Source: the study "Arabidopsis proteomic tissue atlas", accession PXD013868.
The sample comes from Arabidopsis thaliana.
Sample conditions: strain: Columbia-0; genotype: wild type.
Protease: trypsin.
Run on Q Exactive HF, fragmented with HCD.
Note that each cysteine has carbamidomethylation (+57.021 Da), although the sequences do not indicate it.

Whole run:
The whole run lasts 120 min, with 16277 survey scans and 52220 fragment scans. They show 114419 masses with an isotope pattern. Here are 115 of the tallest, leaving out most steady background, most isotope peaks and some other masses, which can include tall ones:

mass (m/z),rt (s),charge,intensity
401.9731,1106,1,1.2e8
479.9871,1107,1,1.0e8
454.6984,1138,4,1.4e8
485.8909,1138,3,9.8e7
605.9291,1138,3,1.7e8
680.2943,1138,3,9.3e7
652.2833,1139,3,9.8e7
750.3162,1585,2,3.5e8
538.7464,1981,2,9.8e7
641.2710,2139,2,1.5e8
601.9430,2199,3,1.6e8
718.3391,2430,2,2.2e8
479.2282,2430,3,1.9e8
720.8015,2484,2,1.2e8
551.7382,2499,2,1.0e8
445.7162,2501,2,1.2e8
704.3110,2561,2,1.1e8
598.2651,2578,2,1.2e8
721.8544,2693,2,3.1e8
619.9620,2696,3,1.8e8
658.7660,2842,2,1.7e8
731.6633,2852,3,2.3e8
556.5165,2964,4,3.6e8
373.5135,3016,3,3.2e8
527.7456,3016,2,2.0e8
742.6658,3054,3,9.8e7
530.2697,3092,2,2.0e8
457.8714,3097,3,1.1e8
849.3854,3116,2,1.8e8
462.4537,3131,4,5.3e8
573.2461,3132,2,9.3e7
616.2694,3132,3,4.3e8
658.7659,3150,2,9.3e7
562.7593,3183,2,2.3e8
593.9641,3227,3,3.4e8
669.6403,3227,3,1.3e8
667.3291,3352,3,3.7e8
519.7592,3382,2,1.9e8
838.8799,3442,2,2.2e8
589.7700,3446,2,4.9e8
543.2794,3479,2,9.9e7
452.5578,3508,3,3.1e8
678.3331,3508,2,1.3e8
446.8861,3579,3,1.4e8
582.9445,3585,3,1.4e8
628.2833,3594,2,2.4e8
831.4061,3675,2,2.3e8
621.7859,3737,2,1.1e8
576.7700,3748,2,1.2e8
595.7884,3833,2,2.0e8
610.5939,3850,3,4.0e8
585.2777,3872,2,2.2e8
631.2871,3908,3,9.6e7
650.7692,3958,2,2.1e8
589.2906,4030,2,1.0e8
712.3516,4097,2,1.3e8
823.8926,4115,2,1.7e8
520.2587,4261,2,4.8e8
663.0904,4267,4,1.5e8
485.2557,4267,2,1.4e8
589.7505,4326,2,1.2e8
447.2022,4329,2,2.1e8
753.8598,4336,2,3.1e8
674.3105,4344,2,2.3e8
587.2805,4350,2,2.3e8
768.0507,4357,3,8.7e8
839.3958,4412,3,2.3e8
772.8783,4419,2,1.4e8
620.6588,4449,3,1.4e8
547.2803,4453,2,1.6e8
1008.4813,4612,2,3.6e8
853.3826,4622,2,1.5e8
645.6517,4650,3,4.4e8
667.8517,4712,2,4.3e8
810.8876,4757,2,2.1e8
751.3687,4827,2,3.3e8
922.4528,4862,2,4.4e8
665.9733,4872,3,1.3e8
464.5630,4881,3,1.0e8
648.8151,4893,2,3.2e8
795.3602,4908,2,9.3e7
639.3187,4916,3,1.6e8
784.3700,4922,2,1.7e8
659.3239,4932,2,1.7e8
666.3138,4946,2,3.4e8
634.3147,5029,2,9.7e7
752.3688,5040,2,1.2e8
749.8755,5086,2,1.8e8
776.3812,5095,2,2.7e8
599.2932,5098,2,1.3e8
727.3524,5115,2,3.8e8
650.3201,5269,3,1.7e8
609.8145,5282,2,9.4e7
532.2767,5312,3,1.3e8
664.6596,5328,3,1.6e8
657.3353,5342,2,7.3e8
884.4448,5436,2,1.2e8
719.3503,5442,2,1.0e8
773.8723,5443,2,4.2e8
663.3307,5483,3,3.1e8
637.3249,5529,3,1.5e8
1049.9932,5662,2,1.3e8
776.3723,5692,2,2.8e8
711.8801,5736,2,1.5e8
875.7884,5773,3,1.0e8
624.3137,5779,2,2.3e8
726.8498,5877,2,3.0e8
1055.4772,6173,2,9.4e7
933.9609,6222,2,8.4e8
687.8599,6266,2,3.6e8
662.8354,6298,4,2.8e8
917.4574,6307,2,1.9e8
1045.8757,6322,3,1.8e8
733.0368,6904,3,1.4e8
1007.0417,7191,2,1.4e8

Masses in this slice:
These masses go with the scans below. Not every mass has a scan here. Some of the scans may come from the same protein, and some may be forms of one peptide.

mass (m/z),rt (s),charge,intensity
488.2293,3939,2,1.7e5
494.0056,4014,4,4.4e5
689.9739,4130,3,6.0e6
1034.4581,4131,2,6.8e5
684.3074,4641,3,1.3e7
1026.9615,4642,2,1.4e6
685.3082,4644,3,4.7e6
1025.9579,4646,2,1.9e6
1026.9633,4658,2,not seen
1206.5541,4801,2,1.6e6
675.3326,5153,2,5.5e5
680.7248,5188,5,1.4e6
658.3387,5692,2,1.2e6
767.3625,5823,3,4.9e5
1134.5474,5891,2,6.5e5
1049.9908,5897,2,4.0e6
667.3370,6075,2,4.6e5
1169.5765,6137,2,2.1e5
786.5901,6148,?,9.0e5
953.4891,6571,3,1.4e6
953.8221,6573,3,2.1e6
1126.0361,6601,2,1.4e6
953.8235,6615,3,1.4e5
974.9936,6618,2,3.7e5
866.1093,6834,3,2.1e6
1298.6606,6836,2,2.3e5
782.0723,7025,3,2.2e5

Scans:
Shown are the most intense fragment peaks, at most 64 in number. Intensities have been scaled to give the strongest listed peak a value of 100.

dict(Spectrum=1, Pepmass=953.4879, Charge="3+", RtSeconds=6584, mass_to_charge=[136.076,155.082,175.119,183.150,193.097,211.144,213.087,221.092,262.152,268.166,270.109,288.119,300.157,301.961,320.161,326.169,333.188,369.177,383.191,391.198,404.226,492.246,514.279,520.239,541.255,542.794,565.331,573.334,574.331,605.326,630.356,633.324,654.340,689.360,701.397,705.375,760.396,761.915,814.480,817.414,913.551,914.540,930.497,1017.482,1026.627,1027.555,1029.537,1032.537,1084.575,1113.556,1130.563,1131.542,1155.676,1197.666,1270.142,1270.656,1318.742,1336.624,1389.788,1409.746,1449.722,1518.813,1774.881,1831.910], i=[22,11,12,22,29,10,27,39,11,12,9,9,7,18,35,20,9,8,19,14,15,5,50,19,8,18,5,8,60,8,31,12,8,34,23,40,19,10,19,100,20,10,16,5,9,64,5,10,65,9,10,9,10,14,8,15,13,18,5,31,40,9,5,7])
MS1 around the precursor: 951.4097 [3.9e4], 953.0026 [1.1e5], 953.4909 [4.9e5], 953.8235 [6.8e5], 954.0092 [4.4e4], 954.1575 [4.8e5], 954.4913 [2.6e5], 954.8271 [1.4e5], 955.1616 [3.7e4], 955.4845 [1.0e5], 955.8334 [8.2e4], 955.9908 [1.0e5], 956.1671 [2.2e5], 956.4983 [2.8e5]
Plausible peptides:
  GYVAEIYGAHFQLPDLGPIGAN[Deamidated]GLAASR | high
Source protein: Homogentisate 1,2-dioxygenase (HGO, Q9ZRA2)
Interpreted peaks:
175.119,y1 +R
262.152,y2 +S
333.188,y3 +A
404.226,y4 +A
574.331,y6 +GL
689.360,y7 +N[Deamidated]
760.396,y8 +A
817.414,y9 +G
930.497,y10 +I
1027.555,y11 +P
514.279,y11(2+)
1084.575,y12 +G
542.794,y12(2+)
1197.666,y13 +L
1409.746,y15 +PD
705.375,y15(2+)
761.915,y16(2+) +L
1113.556,y22(2+)
1270.142,y25(2+) +AEI
221.092,b2 +GY
320.161,b3 +V
391.198,b4 +A
520.239,b5 +E
633.324,b6 +I
1336.624,b12
1449.722,b13 +L
1774.881,b16 +PDL
1831.910,b17 +G
193.097,a2
492.246,a5
605.326,a6
155.082,int GP
183.150,int LP-CO
211.144,int LP
213.087,int PD
268.166,int LGP
300.157,int VAE
326.169,int LPD
383.191,int PDLG
136.076,imm(Y)

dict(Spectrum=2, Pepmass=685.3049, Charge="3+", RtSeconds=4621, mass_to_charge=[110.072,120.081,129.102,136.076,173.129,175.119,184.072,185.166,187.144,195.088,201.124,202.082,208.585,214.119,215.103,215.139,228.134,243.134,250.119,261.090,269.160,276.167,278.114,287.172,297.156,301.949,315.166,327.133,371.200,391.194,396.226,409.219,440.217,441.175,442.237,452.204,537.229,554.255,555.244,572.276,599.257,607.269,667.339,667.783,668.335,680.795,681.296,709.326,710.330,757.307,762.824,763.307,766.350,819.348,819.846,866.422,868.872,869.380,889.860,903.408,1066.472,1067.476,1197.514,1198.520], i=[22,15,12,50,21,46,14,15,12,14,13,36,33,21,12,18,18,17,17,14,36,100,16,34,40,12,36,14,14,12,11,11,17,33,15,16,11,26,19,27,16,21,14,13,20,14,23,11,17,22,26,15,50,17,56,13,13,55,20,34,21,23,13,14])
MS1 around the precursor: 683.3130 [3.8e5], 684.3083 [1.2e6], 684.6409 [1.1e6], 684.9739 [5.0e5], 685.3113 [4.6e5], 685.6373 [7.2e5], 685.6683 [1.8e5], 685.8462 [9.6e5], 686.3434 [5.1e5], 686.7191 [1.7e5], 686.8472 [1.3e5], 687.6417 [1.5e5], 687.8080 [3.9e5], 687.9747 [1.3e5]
Plausible peptides:
  GGSLVN[Deamidated]YYMYHGGTNFDR isolated at M+2 | fairly high
Source protein: Beta-galactosidase 4 (BGAL4, Q9SCV8)
Interpreted peaks:
175.119,y1 +R
709.326,y6
766.350,y7 +G
903.408,y8 +H
452.204,y8(2+)
1066.472,y9 +Y
1197.514,y10 +M
599.257,y10(2+)
680.795,y11(2+) +Y
819.846,y13(2+) +N[Deamidated]Y
869.380,y14(2+) +V
202.082,b3 +GGS
315.166,b4 +L
184.072,b3-H2O
297.156,b4-H2O
396.226,b5-H2O
287.172,a4
110.072,imm(H)
120.081,imm(F)
136.076,imm(Y)
681.296,y11(2+) 13C
710.330,y6 13C
1067.476,y9 13C
1198.520,y10 13C

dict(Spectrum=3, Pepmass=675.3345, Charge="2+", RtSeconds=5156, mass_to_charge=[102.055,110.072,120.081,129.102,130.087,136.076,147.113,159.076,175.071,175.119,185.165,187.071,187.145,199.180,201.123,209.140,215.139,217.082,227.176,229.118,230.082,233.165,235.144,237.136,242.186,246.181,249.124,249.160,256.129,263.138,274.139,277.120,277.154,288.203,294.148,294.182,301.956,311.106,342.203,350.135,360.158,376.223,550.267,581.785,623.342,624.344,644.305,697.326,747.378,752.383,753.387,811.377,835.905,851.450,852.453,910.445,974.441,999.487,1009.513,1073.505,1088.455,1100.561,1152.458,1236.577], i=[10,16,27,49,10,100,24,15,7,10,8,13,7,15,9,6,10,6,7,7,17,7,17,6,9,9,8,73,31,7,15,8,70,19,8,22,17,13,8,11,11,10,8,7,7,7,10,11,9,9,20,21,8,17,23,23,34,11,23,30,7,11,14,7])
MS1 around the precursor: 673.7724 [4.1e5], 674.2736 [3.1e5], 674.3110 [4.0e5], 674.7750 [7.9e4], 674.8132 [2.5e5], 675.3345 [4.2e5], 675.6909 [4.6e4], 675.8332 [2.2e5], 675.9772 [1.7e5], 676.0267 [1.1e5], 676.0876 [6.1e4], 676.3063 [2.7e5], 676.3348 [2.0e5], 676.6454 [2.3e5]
Plausible peptides:
  IYVYNFM[Oxidation]DLR | high
Source protein: Autophagy-related protein 18c (ATG18C, Q8GYD7) (or a close relative)
Interpreted peaks:
175.119,y1 +R
288.203,y2 +L
550.267,y4 +M[Oxidation]D
697.326,y5 +F
811.377,y6 +N
974.441,y7 +Y
1073.505,y8 +V
1236.577,y9 +Y
277.154,b2 +IY
376.223,b3 +V
747.378,y6-CH4SO
910.445,y7-CH4SO
1009.513,y8-CH4SO
249.160,a2
120.081,imm(F)
136.076,imm(Y)

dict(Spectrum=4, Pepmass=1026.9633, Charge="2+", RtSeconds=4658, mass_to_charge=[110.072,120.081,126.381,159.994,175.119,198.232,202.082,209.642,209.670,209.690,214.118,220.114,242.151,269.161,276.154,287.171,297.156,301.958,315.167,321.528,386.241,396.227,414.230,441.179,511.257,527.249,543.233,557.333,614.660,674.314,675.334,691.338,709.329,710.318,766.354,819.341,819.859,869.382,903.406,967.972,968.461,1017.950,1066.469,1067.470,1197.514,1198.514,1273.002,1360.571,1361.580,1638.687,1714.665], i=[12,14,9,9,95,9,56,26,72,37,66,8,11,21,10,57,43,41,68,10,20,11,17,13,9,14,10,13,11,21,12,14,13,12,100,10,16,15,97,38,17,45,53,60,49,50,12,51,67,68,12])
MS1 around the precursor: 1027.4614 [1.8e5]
Plausible peptides:
  GGSLVNYYMYHGGTNFDR isolated at M+2 | high
Source protein: Beta-galactosidase 4 (BGAL4, Q9SCV8)
Interpreted peaks:
175.119,y1 +R
709.329,y6
766.354,y7 +G
903.406,y8 +H
1066.469,y9 +Y
1197.514,y10 +M
1360.571,y11 +Y
819.341,y13(2+) +NY
202.082,b3 +GGS
315.167,b4 +L
414.230,b5 +V
691.338,b7 +NY
297.156,b4-H2O
396.227,b5-H2O
511.257,b6-NH3
674.314,b7-NH3
287.171,a4
386.241,a5
214.118,int VN
441.179,int NYY
110.072,imm(H)
120.081,imm(F)
1067.470,y9 13C
1198.514,y10 13C
1361.580,y11 13C

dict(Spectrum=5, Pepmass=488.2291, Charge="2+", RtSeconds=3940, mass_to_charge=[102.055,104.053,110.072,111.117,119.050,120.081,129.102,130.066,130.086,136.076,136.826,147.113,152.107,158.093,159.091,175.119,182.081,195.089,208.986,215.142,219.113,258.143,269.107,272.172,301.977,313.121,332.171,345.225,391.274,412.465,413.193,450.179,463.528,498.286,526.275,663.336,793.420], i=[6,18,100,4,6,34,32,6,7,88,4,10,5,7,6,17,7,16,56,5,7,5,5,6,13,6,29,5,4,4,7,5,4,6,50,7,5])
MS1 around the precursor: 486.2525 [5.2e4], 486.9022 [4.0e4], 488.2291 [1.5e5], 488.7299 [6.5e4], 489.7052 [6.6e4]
Plausible peptides:
  HGFAIHMY | fairly high
Source protein: Homogentisate 1,2-dioxygenase (HGO, Q9ZRA2)
Interpreted peaks:
182.081,y1 +Y
313.121,y2 +M
450.179,y3 +H
195.089,b2 +HG
413.193,b4 +FA
526.275,b5 +I
663.336,b6 +H
332.171,b6(2+)
219.113,int FA
269.107,int HM
104.053,imm(M)
110.072,imm(H)
120.081,imm(F)
136.076,imm(Y)

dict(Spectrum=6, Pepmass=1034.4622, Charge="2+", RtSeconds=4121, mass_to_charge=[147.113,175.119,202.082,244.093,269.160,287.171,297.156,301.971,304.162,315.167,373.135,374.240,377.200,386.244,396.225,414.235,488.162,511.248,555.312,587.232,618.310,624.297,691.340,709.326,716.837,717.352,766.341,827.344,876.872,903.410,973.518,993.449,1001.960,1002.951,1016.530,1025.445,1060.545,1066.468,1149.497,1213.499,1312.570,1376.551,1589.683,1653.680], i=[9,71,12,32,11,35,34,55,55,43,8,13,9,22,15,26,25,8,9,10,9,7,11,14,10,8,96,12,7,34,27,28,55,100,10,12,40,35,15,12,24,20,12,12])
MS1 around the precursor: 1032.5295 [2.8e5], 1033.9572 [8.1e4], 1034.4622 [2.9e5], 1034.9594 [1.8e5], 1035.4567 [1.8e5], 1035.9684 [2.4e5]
Plausible peptides:
  GGSLVNYYM[Oxidation]YHGGTNFDR isolated at M+1 | high
Source protein: Beta-galactosidase 4 (BGAL4, Q9SCV8)
Interpreted peaks:
175.119,y1 +R
709.326,y6
766.341,y7 +G
903.410,y8 +H
1066.468,y9 +Y
1213.499,y10 +M[Oxidation]
1376.551,y11 +Y
1653.680,y13 +NY
827.344,y13(2+)
876.872,y14(2+) +V
202.082,b3 +GGS
315.167,b4 +L
414.235,b5 +V
691.340,b7 +NY
1312.570,y11-CH4SO
1589.683,y13-CH4SO
297.156,b4-H2O
396.225,b5-H2O
511.248,b6-NH3
287.171,a4
1001.960,prec-CH4SO(2+)
1025.445,prec-NH3(2+)

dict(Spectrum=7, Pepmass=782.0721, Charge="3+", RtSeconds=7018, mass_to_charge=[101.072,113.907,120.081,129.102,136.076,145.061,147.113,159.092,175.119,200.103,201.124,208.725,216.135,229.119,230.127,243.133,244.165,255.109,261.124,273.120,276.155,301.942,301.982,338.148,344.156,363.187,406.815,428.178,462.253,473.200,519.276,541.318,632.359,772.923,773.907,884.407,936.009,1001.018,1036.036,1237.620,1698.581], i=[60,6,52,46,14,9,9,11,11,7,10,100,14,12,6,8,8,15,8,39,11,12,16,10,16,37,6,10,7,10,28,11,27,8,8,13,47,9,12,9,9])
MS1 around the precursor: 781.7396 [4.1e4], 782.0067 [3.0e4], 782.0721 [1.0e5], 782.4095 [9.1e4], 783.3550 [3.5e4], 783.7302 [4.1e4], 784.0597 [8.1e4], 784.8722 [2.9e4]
Plausible peptides:
  GSQAEPYLTHLSQWILGVSKE isolated at M+1 | fairly high
Source protein: Gamma-tubulin complex component 2 (GCP2, Q9C5H9)
Interpreted peaks:
276.155,y2 +KE
363.187,y3 +S
462.253,y4 +V
519.276,y5 +G
632.359,y6 +L
936.009,y16(2+)
1036.036,y18(2+) +AE
145.061,b2 +GS
273.120,b3 +Q
344.156,b4 +A
473.200,b5 +E
255.109,b3-H2O
101.072,imm(Q)
136.076,imm(Y)
159.092,imm(W)

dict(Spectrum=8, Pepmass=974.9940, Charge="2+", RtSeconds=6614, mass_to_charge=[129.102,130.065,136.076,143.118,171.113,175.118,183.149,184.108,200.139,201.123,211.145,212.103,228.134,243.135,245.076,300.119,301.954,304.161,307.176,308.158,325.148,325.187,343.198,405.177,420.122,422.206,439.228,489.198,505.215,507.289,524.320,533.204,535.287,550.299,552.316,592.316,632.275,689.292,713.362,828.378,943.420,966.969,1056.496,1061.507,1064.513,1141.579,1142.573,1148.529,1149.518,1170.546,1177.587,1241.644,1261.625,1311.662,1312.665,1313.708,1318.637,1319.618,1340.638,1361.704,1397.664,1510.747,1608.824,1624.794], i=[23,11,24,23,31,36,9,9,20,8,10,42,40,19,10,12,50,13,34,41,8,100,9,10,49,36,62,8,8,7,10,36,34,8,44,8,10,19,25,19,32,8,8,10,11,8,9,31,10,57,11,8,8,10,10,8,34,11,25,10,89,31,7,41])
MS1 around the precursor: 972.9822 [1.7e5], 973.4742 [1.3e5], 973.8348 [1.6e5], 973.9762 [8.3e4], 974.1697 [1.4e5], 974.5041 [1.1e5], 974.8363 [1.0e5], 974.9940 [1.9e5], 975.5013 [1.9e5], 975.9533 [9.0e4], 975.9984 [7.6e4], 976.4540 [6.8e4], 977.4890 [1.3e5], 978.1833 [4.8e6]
Plausible peptides:
  NPLNLGGINLDDYFVER | high
Source protein: Uncharacterized protein AT4g20720 (F21C20.70, Q9SVH5)
Interpreted peaks:
175.118,y1 +R
304.161,y2 +E
550.299,y4 +FV
713.362,y5 +Y
828.378,y6 +D
943.420,y7 +D
1056.496,y8 +L
1170.546,y9 +N
1340.638,y11 +GI
1397.664,y12 +G
1510.747,y13 +L
1624.794,y14 +N
212.103,b2 +NP
325.187,b3 +L
439.228,b4 +N
552.316,b5 +L
307.176,b3-H2O
308.158,b3-NH3
422.206,b4-NH3
535.287,b5-NH3
592.316,b6-NH3
184.108,a2
524.320,a5
143.118,int LG-CO
171.113,int LG
183.149,int PL-CO
200.139,int LN-CO
211.145,int PL
228.134,int LN
136.076,imm(Y)

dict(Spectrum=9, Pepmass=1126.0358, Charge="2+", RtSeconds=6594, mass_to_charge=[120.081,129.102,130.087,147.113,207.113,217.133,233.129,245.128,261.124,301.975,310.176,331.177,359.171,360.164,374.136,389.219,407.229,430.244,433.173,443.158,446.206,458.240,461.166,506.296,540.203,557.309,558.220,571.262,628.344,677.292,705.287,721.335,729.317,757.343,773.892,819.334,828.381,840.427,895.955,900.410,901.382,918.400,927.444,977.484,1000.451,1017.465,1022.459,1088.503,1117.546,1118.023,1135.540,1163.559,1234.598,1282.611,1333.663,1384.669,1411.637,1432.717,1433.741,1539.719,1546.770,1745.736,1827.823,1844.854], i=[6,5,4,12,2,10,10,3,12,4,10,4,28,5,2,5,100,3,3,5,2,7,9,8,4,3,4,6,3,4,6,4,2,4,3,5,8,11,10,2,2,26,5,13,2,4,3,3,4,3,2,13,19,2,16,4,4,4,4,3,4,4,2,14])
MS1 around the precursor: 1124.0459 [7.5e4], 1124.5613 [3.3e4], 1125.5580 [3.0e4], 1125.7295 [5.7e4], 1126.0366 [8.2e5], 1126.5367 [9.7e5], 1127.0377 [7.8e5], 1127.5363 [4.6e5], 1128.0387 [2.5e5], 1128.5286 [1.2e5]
Plausible peptides:
  [Gln->pyro-Glu]-QDFSPFNVVAWHGNYVPYK | high
Source protein: Homogentisate 1,2-dioxygenase (HGO, Q9ZRA2)
Interpreted peaks:
147.113,y1 +K
310.176,y2 +Y
407.229,y3 +P
506.296,y4 +V
840.427,y7 +GNY
977.484,y8 +H
1163.559,y9 +W
1234.598,y10 +A
1333.663,y11 +V
1546.770,y13 +NV
773.892,y13(2+)
895.955,y15(2+) +PF
374.136,b3 +[Gln->pyro-Glu]-QDF
461.166,b4 +S
558.220,b5 +P
705.287,b6 +F
819.334,b7 +N
918.400,b8 +V
1017.465,b9 +V
1088.503,b10 +A
1411.637,b12 +WH
1844.854,b16
129.102,y1-H2O
130.087,y1-NH3
389.219,y3-H2O
443.158,b4-H2O
540.203,b5-H2O
1000.451,b9-NH3
1827.823,b16-NH3
433.173,a4
677.292,a6
217.133,int PF-CO
233.129,int PY-CO
245.128,int PF
261.124,int PY
359.171,int PFN
446.206,int SPFN
458.240,int PFNV
557.309,int PFNVV
628.344,int PFNVVA
120.081,imm(F)
Looks chimeric with: GVNENSIQEFLDSVSTEEGAK/2 at m/z 1127.03, with y7 721.335, y10 1022.459, y11 1135.540, y12 1282.611, y14 1539.719

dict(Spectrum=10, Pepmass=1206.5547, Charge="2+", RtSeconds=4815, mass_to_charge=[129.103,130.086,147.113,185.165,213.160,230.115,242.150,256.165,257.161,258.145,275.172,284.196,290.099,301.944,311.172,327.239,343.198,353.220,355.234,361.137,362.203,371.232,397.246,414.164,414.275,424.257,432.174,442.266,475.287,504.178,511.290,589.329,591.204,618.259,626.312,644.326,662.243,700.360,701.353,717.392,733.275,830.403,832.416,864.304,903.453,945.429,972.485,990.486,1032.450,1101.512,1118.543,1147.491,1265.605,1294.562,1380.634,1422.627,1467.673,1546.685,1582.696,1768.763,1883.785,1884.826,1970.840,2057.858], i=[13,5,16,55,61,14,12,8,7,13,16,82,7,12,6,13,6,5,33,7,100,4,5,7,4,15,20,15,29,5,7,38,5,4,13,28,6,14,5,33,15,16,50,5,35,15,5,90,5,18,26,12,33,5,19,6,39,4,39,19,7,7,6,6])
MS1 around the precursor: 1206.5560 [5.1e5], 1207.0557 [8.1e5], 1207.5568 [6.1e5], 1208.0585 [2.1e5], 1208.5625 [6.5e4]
Plausible peptides:
  IVAASSDWDSDFQSADQNLSQK | high
Source protein: Uncharacterized protein AT4g20720 (F21C20.70, Q9SVH5)
Interpreted peaks:
147.113,y1 +K
275.172,y2 +Q
362.203,y3 +S
475.287,y4 +L
589.329,y5 +N
717.392,y6 +Q
832.416,y7 +D
903.453,y8 +A
990.486,y9 +S
1118.543,y10 +Q
1265.605,y11 +F
1380.634,y12 +D
1467.673,y13 +S
1582.696,y14 +D
1768.763,y15 +W
1883.785,y16 +D
1970.840,y17 +S
2057.858,y18 +S
213.160,b2 +IV
284.196,b3 +A
355.234,b4 +A
442.266,b5 +S
644.326,b7 +SD
830.403,b8 +W
945.429,b9 +D
1147.491,b11 +SD
1294.562,b12 +F
1422.627,b13 +Q
129.103,y1-H2O
130.086,y1-NH3
257.161,y2-H2O
258.145,y2-NH3
700.360,y6-NH3
1101.512,y10-NH3
424.257,b5-H2O
511.290,b6-H2O
626.312,b7-H2O
185.165,a2
327.239,a4
230.115,int AAS
242.150,int VAA
290.099,int SSD
361.137,int ASSD

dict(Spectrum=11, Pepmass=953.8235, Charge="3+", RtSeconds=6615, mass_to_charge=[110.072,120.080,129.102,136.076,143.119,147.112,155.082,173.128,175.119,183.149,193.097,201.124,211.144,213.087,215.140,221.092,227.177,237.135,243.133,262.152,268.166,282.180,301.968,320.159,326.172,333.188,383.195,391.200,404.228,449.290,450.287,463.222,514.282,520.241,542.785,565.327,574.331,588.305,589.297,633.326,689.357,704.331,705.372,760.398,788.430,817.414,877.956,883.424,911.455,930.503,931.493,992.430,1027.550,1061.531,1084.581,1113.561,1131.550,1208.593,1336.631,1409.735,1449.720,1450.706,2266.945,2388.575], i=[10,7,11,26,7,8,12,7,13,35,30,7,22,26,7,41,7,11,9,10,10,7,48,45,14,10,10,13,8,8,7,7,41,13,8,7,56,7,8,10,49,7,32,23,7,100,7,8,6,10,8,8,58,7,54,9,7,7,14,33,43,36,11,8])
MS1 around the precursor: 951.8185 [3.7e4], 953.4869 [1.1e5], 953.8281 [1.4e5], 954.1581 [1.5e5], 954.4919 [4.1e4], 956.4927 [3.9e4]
Plausible peptides:
  GYVAEIYGAHFQLPDLGPIGAN[Deamidated]GLAASR isolated at M+1 | fairly high
Source protein: Homogentisate 1,2-dioxygenase (HGO, Q9ZRA2)
Interpreted peaks:
175.119,y1 +R
262.152,y2 +S
333.188,y3 +A
404.228,y4 +A
574.331,y6 +GL
689.357,y7 +N[Deamidated]
760.398,y8 +A
817.414,y9 +G
930.503,y10 +I
1027.550,y11 +P
514.282,y11(2+)
1084.581,y12 +G
542.785,y12(2+)
1409.735,y15 +PDL
705.372,y15(2+)
1113.561,y22(2+)
221.092,b2 +GY
320.159,b3 +V
391.200,b4 +A
520.241,b5 +E
633.326,b6 +I
1208.593,b11
1336.631,b12 +Q
1449.720,b13 +L
193.097,a2
155.082,int GP
183.149,int LP-CO
211.144,int LP
213.087,int PD
215.140,int EI-CO
243.133,int EI
268.166,int LGP
326.172,int LPD
383.195,int PDLG
463.222,int YVAE
110.072,imm(H)
120.080,imm(F)
136.076,imm(Y)

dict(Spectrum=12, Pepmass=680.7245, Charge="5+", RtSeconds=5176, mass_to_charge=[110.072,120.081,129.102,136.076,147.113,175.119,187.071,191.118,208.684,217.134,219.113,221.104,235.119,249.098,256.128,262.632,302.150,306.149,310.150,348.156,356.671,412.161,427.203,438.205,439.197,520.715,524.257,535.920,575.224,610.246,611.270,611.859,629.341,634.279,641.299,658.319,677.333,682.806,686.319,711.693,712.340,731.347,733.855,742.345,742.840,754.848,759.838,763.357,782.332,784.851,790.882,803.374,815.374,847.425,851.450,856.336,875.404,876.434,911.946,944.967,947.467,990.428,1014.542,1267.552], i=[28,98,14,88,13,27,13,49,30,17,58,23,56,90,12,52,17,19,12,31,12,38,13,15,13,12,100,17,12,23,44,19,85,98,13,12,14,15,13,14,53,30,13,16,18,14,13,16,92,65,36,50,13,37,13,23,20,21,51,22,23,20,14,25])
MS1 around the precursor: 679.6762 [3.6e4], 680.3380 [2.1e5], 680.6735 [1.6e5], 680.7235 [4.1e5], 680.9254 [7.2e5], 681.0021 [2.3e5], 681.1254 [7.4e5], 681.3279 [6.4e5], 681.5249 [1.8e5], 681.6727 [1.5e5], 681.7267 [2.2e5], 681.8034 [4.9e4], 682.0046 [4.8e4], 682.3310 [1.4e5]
Plausible peptides:
  [Gln->pyro-Glu]-QHYYGSHPSINPFGIIPHGPNIDYTSPHDR | high
Source protein: GST C-terminal domain-containing protein (AN1_LOCUS18708, A0A654FR14)
Interpreted peaks:
175.119,y1 +R
427.203,y3 +HD
524.257,y4 +P
262.632,y4(2+)
306.149,y5(2+) +S
712.340,y6 +T
356.671,y6(2+)
875.404,y7 +Y
438.205,y7(2+)
990.428,y8 +D
686.319,y12(2+)
754.848,y13(2+) +H
803.374,y14(2+) +P
535.920,y14(3+)
944.967,y17(2+) +GII
711.693,y19(3+) +PF
249.098,b2 +[Gln->pyro-Glu]-QH
412.161,b3 +Y
575.224,b4 +Y
856.336,b7 +GSH
520.715,b9(2+) +PS
1267.552,b11 +IN
634.279,b11(2+)
682.806,b12(2+) +P
784.851,b14(2+) +FG
348.156,y6-NH3(2+)
221.104,a2
235.119,int HP
302.150,int PFG
110.072,imm(H)
120.081,imm(F)
136.076,imm(Y)

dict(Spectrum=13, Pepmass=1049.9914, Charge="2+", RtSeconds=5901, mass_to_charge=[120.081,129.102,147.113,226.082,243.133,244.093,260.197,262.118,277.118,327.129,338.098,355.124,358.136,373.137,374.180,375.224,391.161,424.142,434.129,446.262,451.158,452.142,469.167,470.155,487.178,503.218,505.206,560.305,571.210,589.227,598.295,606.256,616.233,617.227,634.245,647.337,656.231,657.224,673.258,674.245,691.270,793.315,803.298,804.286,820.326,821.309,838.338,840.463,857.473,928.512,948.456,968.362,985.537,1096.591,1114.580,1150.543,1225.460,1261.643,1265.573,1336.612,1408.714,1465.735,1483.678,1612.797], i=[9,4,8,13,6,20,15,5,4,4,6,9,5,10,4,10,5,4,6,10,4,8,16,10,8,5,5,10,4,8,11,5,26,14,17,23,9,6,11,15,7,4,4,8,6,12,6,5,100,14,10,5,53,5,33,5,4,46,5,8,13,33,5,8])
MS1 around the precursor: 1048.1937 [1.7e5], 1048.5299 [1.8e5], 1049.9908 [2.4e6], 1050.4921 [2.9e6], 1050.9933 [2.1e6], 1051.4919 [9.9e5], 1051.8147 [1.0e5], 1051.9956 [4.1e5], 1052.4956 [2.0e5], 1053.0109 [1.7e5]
Plausible peptides:
  ENENFGFFEGAPLSNADLK | high
Source protein: Uncharacterized protein AT4g20720 (F21C20.70, Q9SVH5)
Interpreted peaks:
147.113,y1 +K
260.197,y2 +L
375.224,y3 +D
446.262,y4 +A
560.305,y5 +N
647.337,y6 +S
857.473,y8 +PL
928.512,y9 +A
985.537,y10 +G
1114.580,y11 +E
1261.643,y12 +F
1408.714,y13 +F
1465.735,y14 +G
1612.797,y15 +F
244.093,b2 +EN
373.137,b3 +E
487.178,b4 +N
634.245,b5 +F
691.270,b6 +G
838.338,b7 +F
129.102,y1-H2O
226.082,b2-H2O
355.124,b3-H2O
469.167,b4-H2O
470.155,b4-NH3
616.233,b5-H2O
617.227,b5-NH3
673.258,b6-H2O
674.245,b6-NH3
820.326,b7-H2O
821.309,b7-NH3
606.256,a5
262.118,int NF
277.118,int FE
358.136,int NEN
391.161,int ENF
505.206,int NENF
120.081,imm(F)
Looks chimeric with: IEMELFADTTPNTAENFR/2 at m/z 1049.99, with b2 243.133, b4 503.218, y8 948.456, y10 1150.543, y11 1265.573, y12 1336.612, y13 1483.678

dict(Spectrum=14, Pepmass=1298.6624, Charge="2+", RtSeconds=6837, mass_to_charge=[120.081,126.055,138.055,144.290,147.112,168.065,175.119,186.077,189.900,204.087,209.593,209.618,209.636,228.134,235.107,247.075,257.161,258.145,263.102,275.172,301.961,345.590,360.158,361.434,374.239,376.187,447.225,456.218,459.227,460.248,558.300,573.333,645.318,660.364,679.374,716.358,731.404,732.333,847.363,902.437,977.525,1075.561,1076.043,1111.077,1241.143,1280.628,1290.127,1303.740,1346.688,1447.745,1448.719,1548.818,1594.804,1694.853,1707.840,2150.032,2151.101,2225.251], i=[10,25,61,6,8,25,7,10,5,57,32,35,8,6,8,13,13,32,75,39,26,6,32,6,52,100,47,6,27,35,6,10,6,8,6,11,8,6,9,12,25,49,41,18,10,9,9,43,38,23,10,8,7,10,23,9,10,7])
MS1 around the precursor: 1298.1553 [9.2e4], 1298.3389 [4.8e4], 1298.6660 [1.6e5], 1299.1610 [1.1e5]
Plausible peptides:
  DFLAPTAWFEDGLRPEYTIVQK | high
Source protein: Homogentisate 1,2-dioxygenase (HGO, Q9ZRA2)
Interpreted peaks:
147.112,y1 +K
275.172,y2 +Q
374.239,y3 +V
977.525,y8
1303.740,y11 +GLR
1694.853,y14 +FED
1075.561,y18(2+)
1111.077,y19(2+) +A
1241.143,y21(2+) +FL
263.102,b2 +DF
376.187,b3 +L
447.225,b4 +A
645.318,b6 +PT
716.358,b7 +A
902.437,b8 +W
257.161,y2-H2O
258.145,y2-NH3
235.107,a2
1290.127,prec-NH3(2+)
228.134,int VQ
732.333,int PTAWFE
120.081,imm(F)

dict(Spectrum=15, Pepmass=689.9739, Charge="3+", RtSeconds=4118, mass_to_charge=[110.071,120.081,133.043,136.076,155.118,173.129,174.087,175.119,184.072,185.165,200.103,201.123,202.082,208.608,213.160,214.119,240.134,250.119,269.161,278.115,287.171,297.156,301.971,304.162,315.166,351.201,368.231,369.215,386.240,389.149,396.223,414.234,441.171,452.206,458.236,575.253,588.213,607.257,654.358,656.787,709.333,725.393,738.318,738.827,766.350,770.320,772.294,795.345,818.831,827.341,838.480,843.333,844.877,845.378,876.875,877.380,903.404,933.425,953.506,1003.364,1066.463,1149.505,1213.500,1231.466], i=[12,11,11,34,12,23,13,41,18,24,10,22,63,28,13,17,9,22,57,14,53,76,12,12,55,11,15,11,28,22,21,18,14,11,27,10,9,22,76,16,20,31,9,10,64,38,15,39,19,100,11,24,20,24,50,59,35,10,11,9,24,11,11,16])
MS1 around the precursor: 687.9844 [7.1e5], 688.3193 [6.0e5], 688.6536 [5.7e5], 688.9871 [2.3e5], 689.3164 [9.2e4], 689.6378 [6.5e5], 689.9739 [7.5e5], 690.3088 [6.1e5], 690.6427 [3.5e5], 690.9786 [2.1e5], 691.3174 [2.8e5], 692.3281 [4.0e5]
Plausible peptides:
  GGSLVNYYM[Oxidation]YHGGTNFDR isolated at M+1 | high
Source protein: Beta-galactosidase 4 (BGAL4, Q9SCV8)
Interpreted peaks:
175.119,y1 +R
709.333,y6
766.350,y7 +G
903.404,y8 +H
452.206,y8(2+)
1066.463,y9 +Y
1213.500,y10 +M[Oxidation]
607.257,y10(2+)
770.320,y12(2+) +YY
827.341,y13(2+) +N
876.875,y14(2+) +V
933.425,y15(2+) +L
202.082,b3 +GGS
315.166,b4 +L
414.234,b5 +V
1149.505,y10-CH4SO
575.253,y10-CH4SO(2+)
738.318,y12-CH4SO(2+)
795.345,y13-CH4SO(2+)
818.831,y13-NH3(2+)
844.877,y14-CH4SO(2+)
184.072,b3-H2O
297.156,b4-H2O
396.223,b5-H2O
174.087,a3
287.171,a4
386.240,a5
173.129,int SL-CO
185.165,int LV-CO
201.123,int SL
213.160,int LV
214.119,int VN
250.119,int NY-CO
278.115,int NY
588.213,int NYYM[Oxidation]
110.071,imm(H)
120.081,imm(F)
136.076,imm(Y)
845.378,y14-CH4SO(2+) 13C
877.380,y14(2+) 13C

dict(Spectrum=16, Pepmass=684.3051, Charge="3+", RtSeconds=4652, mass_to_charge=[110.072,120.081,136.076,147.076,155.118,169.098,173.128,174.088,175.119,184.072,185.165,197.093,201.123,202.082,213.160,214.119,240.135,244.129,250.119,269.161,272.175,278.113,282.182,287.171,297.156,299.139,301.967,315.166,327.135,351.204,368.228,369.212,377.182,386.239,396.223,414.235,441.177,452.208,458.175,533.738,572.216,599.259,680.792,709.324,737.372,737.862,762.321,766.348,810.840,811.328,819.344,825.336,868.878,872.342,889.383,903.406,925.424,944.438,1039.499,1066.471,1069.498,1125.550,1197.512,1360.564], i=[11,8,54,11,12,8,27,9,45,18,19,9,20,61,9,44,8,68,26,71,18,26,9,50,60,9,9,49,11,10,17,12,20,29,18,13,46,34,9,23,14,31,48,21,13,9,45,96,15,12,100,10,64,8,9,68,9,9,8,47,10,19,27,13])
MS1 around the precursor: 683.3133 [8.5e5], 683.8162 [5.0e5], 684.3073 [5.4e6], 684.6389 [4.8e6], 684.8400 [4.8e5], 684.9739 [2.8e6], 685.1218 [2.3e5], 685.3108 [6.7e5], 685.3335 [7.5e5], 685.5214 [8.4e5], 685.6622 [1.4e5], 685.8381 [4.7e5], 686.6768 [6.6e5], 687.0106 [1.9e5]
Plausible peptides:
  GGSLVNYYMYHGGTNFDR | high
Source protein: Beta-galactosidase 4 (BGAL4, Q9SCV8)
Interpreted peaks:
175.119,y1 +R
709.324,y6
766.348,y7 +G
903.406,y8 +H
452.208,y8(2+)
1066.471,y9 +Y
533.738,y9(2+)
1197.512,y10 +M
599.259,y10(2+)
1360.564,y11 +Y
680.792,y11(2+)
762.321,y12(2+) +Y
819.344,y13(2+) +N
868.878,y14(2+) +V
925.424,y15(2+) +L
202.082,b3 +GGS
315.166,b4 +L
414.235,b5 +V
184.072,b3-H2O
297.156,b4-H2O
396.223,b5-H2O
174.088,a3
287.171,a4
386.239,a5
173.128,int SL-CO
185.165,int LV-CO
201.123,int SL
213.160,int LV
214.119,int VN
250.119,int NY-CO
278.113,int NY
299.139,int YY-CO
327.135,int YY
377.182,int VNY
441.177,int NYY
458.175,int YYM
572.216,int NYYM
110.072,imm(H)
120.081,imm(F)
136.076,imm(Y)

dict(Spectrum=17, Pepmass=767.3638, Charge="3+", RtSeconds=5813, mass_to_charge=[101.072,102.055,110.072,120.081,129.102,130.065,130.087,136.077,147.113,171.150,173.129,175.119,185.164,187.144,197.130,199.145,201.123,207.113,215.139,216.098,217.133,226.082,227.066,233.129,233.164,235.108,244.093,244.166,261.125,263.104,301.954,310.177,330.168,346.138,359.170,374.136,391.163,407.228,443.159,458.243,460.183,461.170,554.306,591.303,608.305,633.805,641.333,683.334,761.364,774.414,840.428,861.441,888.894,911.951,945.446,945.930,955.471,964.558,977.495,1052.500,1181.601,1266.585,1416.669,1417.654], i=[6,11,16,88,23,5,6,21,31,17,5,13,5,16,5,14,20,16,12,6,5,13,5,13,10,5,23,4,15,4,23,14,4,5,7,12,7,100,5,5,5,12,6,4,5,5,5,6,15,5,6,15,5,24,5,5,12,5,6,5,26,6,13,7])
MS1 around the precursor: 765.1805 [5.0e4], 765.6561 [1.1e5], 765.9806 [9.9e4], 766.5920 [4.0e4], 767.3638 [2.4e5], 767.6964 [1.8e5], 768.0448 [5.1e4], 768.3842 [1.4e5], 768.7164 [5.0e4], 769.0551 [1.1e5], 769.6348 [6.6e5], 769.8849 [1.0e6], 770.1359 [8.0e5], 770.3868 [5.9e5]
Against scan 9, this peptide measures about 49.01 Da heavier. The peaks in common include scan 9's y1, y2, y3, y7 and y8.
Plausible peptides:
  QDFSPFNVVAW[Dioxidation]HGNYVPYK | fairly high
Source protein: Homogentisate 1,2-dioxygenase (HGO, Q9ZRA2)
Interpreted peaks:
147.113,y1 +K
310.177,y2 +Y
407.228,y3 +P
840.428,y7
977.495,y8 +H
1266.585,y10 +AW[Dioxidation]
633.805,y10(2+)
683.334,y11(2+) +V
911.951,y15(2+)
955.471,y16(2+) +S
244.093,b2 +QD
391.163,b3 +F
129.102,y1-H2O
130.087,y1-NH3
226.082,b2-H2O
227.066,b2-NH3
374.136,b3-NH3
460.183,b4-H2O
461.170,b4-NH3
888.894,b15-H2O(2+)
101.072,a1
216.098,a2
761.364,prec-H2O(3+)
171.150,int VV-CO
197.130,int VP
199.145,int VV
207.113,int FS-CO
233.129,int PY-CO
235.108,int FS
261.125,int PY
263.104,int DF
359.170,int PFN
458.243,int PFNV
110.072,imm(H)
120.081,imm(F)
136.077,imm(Y)

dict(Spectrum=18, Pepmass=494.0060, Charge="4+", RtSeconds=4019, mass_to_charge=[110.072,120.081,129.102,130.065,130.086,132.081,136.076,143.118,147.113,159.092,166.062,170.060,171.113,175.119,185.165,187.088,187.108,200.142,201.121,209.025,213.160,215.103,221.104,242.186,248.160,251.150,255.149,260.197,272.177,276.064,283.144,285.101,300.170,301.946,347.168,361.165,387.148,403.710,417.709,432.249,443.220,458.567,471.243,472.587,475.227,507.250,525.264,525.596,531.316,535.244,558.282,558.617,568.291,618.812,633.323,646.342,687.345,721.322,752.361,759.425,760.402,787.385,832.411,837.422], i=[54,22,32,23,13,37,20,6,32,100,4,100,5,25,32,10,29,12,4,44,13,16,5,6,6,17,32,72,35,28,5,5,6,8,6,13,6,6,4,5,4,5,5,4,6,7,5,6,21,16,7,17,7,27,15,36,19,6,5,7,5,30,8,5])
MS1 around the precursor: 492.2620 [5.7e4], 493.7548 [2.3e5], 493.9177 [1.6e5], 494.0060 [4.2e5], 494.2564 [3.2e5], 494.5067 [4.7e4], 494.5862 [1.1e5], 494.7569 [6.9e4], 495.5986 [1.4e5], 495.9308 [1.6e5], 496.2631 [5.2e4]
Plausible peptides:
  WLVAEHTFRPPYYHR isolated at M+1 | high
Source protein: Homogentisate 1,2-dioxygenase (HGO, Q9ZRA2)
Interpreted peaks:
175.119,y1 +R
832.411,y6
568.291,y8(2+) +FR
618.812,y9(2+) +T
687.345,y10(2+) +H
458.567,y10(3+)
787.385,y12(2+) +AE
525.264,y12(3+)
558.282,y13(3+) +V
300.170,b2 +WL
837.422,b7
272.177,a2
110.072,imm(H)
120.081,imm(F)
136.076,imm(Y)
159.092,imm(W)
525.596,y12(3+) 13C
558.617,y13(3+) 13C

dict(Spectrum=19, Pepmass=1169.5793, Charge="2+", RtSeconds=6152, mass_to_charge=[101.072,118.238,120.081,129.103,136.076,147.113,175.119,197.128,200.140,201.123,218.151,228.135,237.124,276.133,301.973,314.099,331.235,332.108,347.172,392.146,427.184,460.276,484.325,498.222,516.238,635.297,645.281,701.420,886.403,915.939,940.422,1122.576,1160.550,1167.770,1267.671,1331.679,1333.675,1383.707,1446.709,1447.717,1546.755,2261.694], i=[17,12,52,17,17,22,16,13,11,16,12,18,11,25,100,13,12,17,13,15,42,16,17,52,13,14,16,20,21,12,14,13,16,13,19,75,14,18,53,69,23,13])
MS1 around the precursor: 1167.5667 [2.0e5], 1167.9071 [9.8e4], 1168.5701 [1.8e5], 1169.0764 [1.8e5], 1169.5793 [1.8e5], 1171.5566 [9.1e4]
Plausible peptides:
  EDSIAFQVDPSM[Oxidation]DLALQELAK isolated at M+2 | fairly high
Source protein: Gamma-tubulin complex component 2 (GCP2, Q9C5H9)
Interpreted peaks:
147.113,y1 +K
218.151,y2 +A
331.235,y3 +L
460.276,y4 +E
701.420,y6 +LQ
1331.679,y12
1446.709,y13 +D
332.108,b3 +EDS
516.238,b5 +IA
129.103,y1-H2O
200.140,y2-H2O
201.123,y2-NH3
314.099,b3-H2O
427.184,b4-H2O
498.222,b5-H2O
645.281,b6-H2O
228.135,int QV
276.133,int FQ
347.172,int AFQ
101.072,imm(Q)
120.081,imm(F)
1447.717,y13 13C

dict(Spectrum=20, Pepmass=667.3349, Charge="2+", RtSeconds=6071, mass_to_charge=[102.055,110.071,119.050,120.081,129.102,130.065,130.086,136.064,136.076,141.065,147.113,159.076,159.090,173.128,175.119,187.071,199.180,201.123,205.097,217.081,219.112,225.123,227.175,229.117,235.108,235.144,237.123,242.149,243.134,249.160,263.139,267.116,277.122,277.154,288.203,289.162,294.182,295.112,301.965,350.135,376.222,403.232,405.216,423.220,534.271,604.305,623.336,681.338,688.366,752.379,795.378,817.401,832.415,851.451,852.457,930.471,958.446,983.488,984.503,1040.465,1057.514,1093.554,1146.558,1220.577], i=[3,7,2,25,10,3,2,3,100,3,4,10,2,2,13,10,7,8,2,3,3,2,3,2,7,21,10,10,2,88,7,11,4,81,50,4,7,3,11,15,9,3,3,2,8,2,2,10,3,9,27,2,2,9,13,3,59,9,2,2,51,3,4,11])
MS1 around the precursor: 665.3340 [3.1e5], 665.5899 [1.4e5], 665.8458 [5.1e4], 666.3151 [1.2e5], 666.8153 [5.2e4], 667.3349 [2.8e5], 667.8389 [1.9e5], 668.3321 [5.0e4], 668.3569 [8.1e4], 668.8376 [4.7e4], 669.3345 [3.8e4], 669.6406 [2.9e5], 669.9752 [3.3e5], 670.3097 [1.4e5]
Relative to scan 3, the neutral mass is about 16.00 Da lighter. The peaks in common include that scan's b2, b3, y1 and y2. Shifted by that mass: scan 3's y4 to 534.271, y5 to 681.338, y6 to 795.378, y7 to 958.446, y8 to 1057.514.
Plausible peptides:
  IYVYNFMDLR | high
Source protein: Autophagy-related protein 18c (ATG18C, Q8GYD7) (or a close relative)
Interpreted peaks:
175.119,y1 +R
288.203,y2 +L
403.232,y3 +D
534.271,y4 +M
681.338,y5 +F
795.378,y6 +N
958.446,y7 +Y
1057.514,y8 +V
1220.577,y9 +Y
277.154,b2 +IY
376.222,b3 +V
249.160,a2
201.123,int DL-CO
229.117,int DL
235.144,int YV-CO
263.139,int YV
120.081,imm(F)
136.076,imm(Y)
Looks chimeric with: GEYMVESLEFK/2 at m/z 666.31, with y1 147.113, b2 187.071, y2 294.182, b3 350.135, y5 623.336, y6 752.379, y7 851.451

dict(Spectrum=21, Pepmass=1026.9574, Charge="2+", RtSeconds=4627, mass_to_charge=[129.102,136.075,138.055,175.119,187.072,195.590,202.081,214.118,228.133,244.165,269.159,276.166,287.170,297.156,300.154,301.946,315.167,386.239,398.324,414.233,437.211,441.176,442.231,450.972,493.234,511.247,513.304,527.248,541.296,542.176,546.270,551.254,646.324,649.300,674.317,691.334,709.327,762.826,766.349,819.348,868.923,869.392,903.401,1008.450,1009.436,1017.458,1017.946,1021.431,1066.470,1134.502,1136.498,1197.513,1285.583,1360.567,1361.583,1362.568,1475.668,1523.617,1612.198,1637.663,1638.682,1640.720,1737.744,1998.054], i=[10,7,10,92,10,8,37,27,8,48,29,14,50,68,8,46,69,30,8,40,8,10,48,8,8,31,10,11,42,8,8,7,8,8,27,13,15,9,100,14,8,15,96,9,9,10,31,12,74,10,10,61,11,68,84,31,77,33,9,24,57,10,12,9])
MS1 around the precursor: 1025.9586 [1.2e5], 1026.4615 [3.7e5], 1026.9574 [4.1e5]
Plausible peptides:
  GGSLVNYYMYHGGTNFDR isolated at M+2 | high
Source protein: Beta-galactosidase 4 (BGAL4, Q9SCV8)
Interpreted peaks:
175.119,y1 +R
437.211,y3 +FD
551.254,y4 +N
709.327,y6 +GT
766.349,y7 +G
903.401,y8 +H
1066.470,y9 +Y
1197.513,y10 +M
1360.567,y11 +Y
1523.617,y12 +Y
1637.663,y13 +N
819.348,y13(2+)
202.081,b3 +GGS
315.167,b4 +L
414.233,b5 +V
691.334,b7 +NY
1285.583,b11
297.156,b4-H2O
511.247,b6-NH3
674.317,b7-NH3
287.170,a4
386.239,a5
1017.458,prec-NH3(2+)
214.118,int VN
441.176,int NYY
136.075,imm(Y)

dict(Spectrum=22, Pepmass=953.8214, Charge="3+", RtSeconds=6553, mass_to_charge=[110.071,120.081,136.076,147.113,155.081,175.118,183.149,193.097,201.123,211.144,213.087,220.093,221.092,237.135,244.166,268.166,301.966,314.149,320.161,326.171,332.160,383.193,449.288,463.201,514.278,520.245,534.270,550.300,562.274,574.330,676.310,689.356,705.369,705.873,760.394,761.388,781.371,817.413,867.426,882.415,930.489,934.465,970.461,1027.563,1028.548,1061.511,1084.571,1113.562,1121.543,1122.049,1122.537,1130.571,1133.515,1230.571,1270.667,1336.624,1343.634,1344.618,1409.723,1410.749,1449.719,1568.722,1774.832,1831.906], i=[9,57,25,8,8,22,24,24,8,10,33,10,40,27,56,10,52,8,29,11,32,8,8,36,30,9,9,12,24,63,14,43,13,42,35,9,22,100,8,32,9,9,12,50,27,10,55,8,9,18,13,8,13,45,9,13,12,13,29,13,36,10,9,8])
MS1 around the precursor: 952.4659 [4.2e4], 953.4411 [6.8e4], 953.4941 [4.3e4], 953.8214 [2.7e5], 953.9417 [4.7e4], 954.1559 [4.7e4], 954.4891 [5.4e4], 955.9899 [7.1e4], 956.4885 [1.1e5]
Plausible peptides:
  GYVAEIYGAHFQLPDLGPIGAN[Deamidated]GLAASR isolated at M+1 | medium
Source protein: Homogentisate 1,2-dioxygenase (HGO, Q9ZRA2), if the peptide is right
Interpreted peaks:
175.118,y1 +R
574.330,y6
689.356,y7 +N[Deamidated]
760.394,y8 +A
817.413,y9 +G
930.489,y10 +I
1027.563,y11 +P
514.278,y11(2+)
1084.571,y12 +G
1409.723,y15 +PDL
705.369,y15(2+)
1113.562,y22(2+)
221.092,b2 +GY
320.161,b3 +V
520.245,b5 +AE
1061.511,b10
1336.624,b12 +FQ
1449.719,b13 +L
1831.906,b17
534.270,y12-NH3(2+)
193.097,a2
155.081,int GP
183.149,int LP-CO
211.144,int LP
213.087,int PD
268.166,int LGP
326.171,int LPD
383.193,int PDLG
110.071,imm(H)
120.081,imm(F)
136.076,imm(Y)
705.873,y15(2+) 13C

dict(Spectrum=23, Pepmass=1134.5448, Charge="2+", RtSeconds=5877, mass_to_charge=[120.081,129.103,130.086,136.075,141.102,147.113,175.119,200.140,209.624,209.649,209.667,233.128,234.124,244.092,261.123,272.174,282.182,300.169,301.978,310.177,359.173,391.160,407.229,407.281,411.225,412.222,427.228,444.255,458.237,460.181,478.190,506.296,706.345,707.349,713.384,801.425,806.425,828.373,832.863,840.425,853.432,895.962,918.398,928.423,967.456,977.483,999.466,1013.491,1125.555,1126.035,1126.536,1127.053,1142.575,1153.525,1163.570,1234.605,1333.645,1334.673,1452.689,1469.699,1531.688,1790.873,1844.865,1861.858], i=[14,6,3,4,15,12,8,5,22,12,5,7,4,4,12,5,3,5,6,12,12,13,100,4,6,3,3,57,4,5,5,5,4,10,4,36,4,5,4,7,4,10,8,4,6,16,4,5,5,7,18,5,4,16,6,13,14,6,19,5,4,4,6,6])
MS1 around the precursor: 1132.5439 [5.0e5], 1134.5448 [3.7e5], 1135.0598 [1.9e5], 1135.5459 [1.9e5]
Against scan 9, this peptide measures about 17.02 Da heavier. Recurring here: that scan's y3, y4, y7, y8, y9, y10, y11 and y15(2+). Moved by the same mass: that scan's b3 to 391.160, b4 to 478.190, b16 to 1861.858.
Plausible peptides:
  QDFSPFNVVAWHGNYVPYK | high
Source protein: Homogentisate 1,2-dioxygenase (HGO, Q9ZRA2)
Interpreted peaks:
147.113,y1 +K
310.177,y2 +Y
407.229,y3 +P
506.296,y4 +V
840.425,y7 +GNY
977.483,y8 +H
1163.570,y9 +W
1234.605,y10 +A
1333.645,y11 +V
1790.873,y15
895.962,y15(2+)
244.092,b2 +QD
391.160,b3 +F
478.190,b4 +S
1861.858,b16
129.103,y1-H2O
130.086,y1-NH3
460.181,b4-H2O
918.398,b8-NH3
1844.865,b16-NH3
1125.555,prec-H2O(2+)
1126.035,prec-NH3(2+)
233.128,int PY-CO
261.123,int PY
359.173,int PFN
458.237,int PFNV
120.081,imm(F)
136.075,imm(Y)

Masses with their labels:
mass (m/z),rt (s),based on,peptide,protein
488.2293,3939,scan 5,HGFAIHMY,HGO
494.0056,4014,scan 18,WLVAEHTFRPPYYHR isolated at M+1,HGO
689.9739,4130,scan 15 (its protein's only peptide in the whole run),GGSLVNYYM[Oxidation]YHGGTNFDR isolated at M+1,BGAL4 (rests on one peptide)
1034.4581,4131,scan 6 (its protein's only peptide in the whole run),GGSLVNYYM[Oxidation]YHGGTNFDR isolated at M+1,BGAL4 (rests on one peptide)
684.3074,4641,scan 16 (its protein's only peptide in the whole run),GGSLVNYYMYHGGTNFDR,BGAL4 (rests on one peptide)
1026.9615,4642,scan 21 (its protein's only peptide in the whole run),GGSLVNYYMYHGGTNFDR isolated at M+2,BGAL4 (rests on one peptide)
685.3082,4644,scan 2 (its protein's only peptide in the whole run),GGSLVN[Deamidated]YYMYHGGTNFDR isolated at M+2,BGAL4 (rests on one peptide)
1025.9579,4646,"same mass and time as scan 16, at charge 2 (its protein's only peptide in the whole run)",GGSLVNYYMYHGGTNFDR,BGAL4 (rests on one peptide)
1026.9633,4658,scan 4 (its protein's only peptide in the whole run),GGSLVNYYMYHGGTNFDR isolated at M+2,BGAL4 (rests on one peptide)
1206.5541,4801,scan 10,IVAASSDWDSDFQSADQNLSQK,F21C20.70
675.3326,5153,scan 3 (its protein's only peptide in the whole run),IYVYNFM[Oxidation]DLR,ATG18C (or a close relative) (rests on one peptide)
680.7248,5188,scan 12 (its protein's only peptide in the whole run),[Gln->pyro-Glu]-QHYYGSHPSINPFGIIPHGPNIDYTSPHDR,GST C-terminal domain-containing protein (A0A654FR14) (rests on one peptide)
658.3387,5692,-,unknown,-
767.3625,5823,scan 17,QDFSPFNVVAW[Dioxidation]HGNYVPYK,HGO
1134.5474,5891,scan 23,QDFSPFNVVAWHGNYVPYK,HGO
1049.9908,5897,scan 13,ENENFGFFEGAPLSNADLK,F21C20.70
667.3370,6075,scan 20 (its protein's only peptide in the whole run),IYVYNFMDLR,ATG18C (or a close relative) (rests on one peptide)
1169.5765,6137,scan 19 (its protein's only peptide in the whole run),EDSIAFQVDPSM[Oxidation]DLALQELAK isolated at M+2,GCP2 (rests on one peptide)
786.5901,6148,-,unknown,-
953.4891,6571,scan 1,GYVAEIYGAHFQLPDLGPIGAN[Deamidated]GLAASR,HGO
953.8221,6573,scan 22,GYVAEIYGAHFQLPDLGPIGAN[Deamidated]GLAASR isolated at M+1 (uncertain),"HGO, if the peptide is right"
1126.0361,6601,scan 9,[Gln->pyro-Glu]-QDFSPFNVVAWHGNYVPYK,HGO
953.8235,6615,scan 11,GYVAEIYGAHFQLPDLGPIGAN[Deamidated]GLAASR isolated at M+1,HGO
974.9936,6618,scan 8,NPLNLGGINLDDYFVER,F21C20.70
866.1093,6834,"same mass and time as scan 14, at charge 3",DFLAPTAWFEDGLRPEYTIVQK,HGO
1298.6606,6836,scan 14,DFLAPTAWFEDGLRPEYTIVQK,HGO
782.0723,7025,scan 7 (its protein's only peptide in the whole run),GSQAEPYLTHLSQWILGVSKE isolated at M+1,GCP2 (rests on one peptide)

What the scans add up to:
- Scans 1, 5, 9, 11, 14, 17, 18 and 23: 5 peptides of Homogentisate 1,2-dioxygenase (HGO, Q9ZRA2). These scans cover residues 135-142, 205-254, 264-282 and 328-342 of its 461 residues. Scan 22 may belong here too.
- Scans 7 and 19: 2 peptides of Gamma-tubulin complex component 2 (GCP2, Q9C5H9). These scans cover residues 92-112 and 658-678 of its 678 residues.
- Scans 8, 10 and 13: 3 peptides of Uncharacterized protein AT4g20720 (F21C20.70, Q9SVH5). These scans cover residues 192-208, 392-410 and 416-437 of its 758 residues.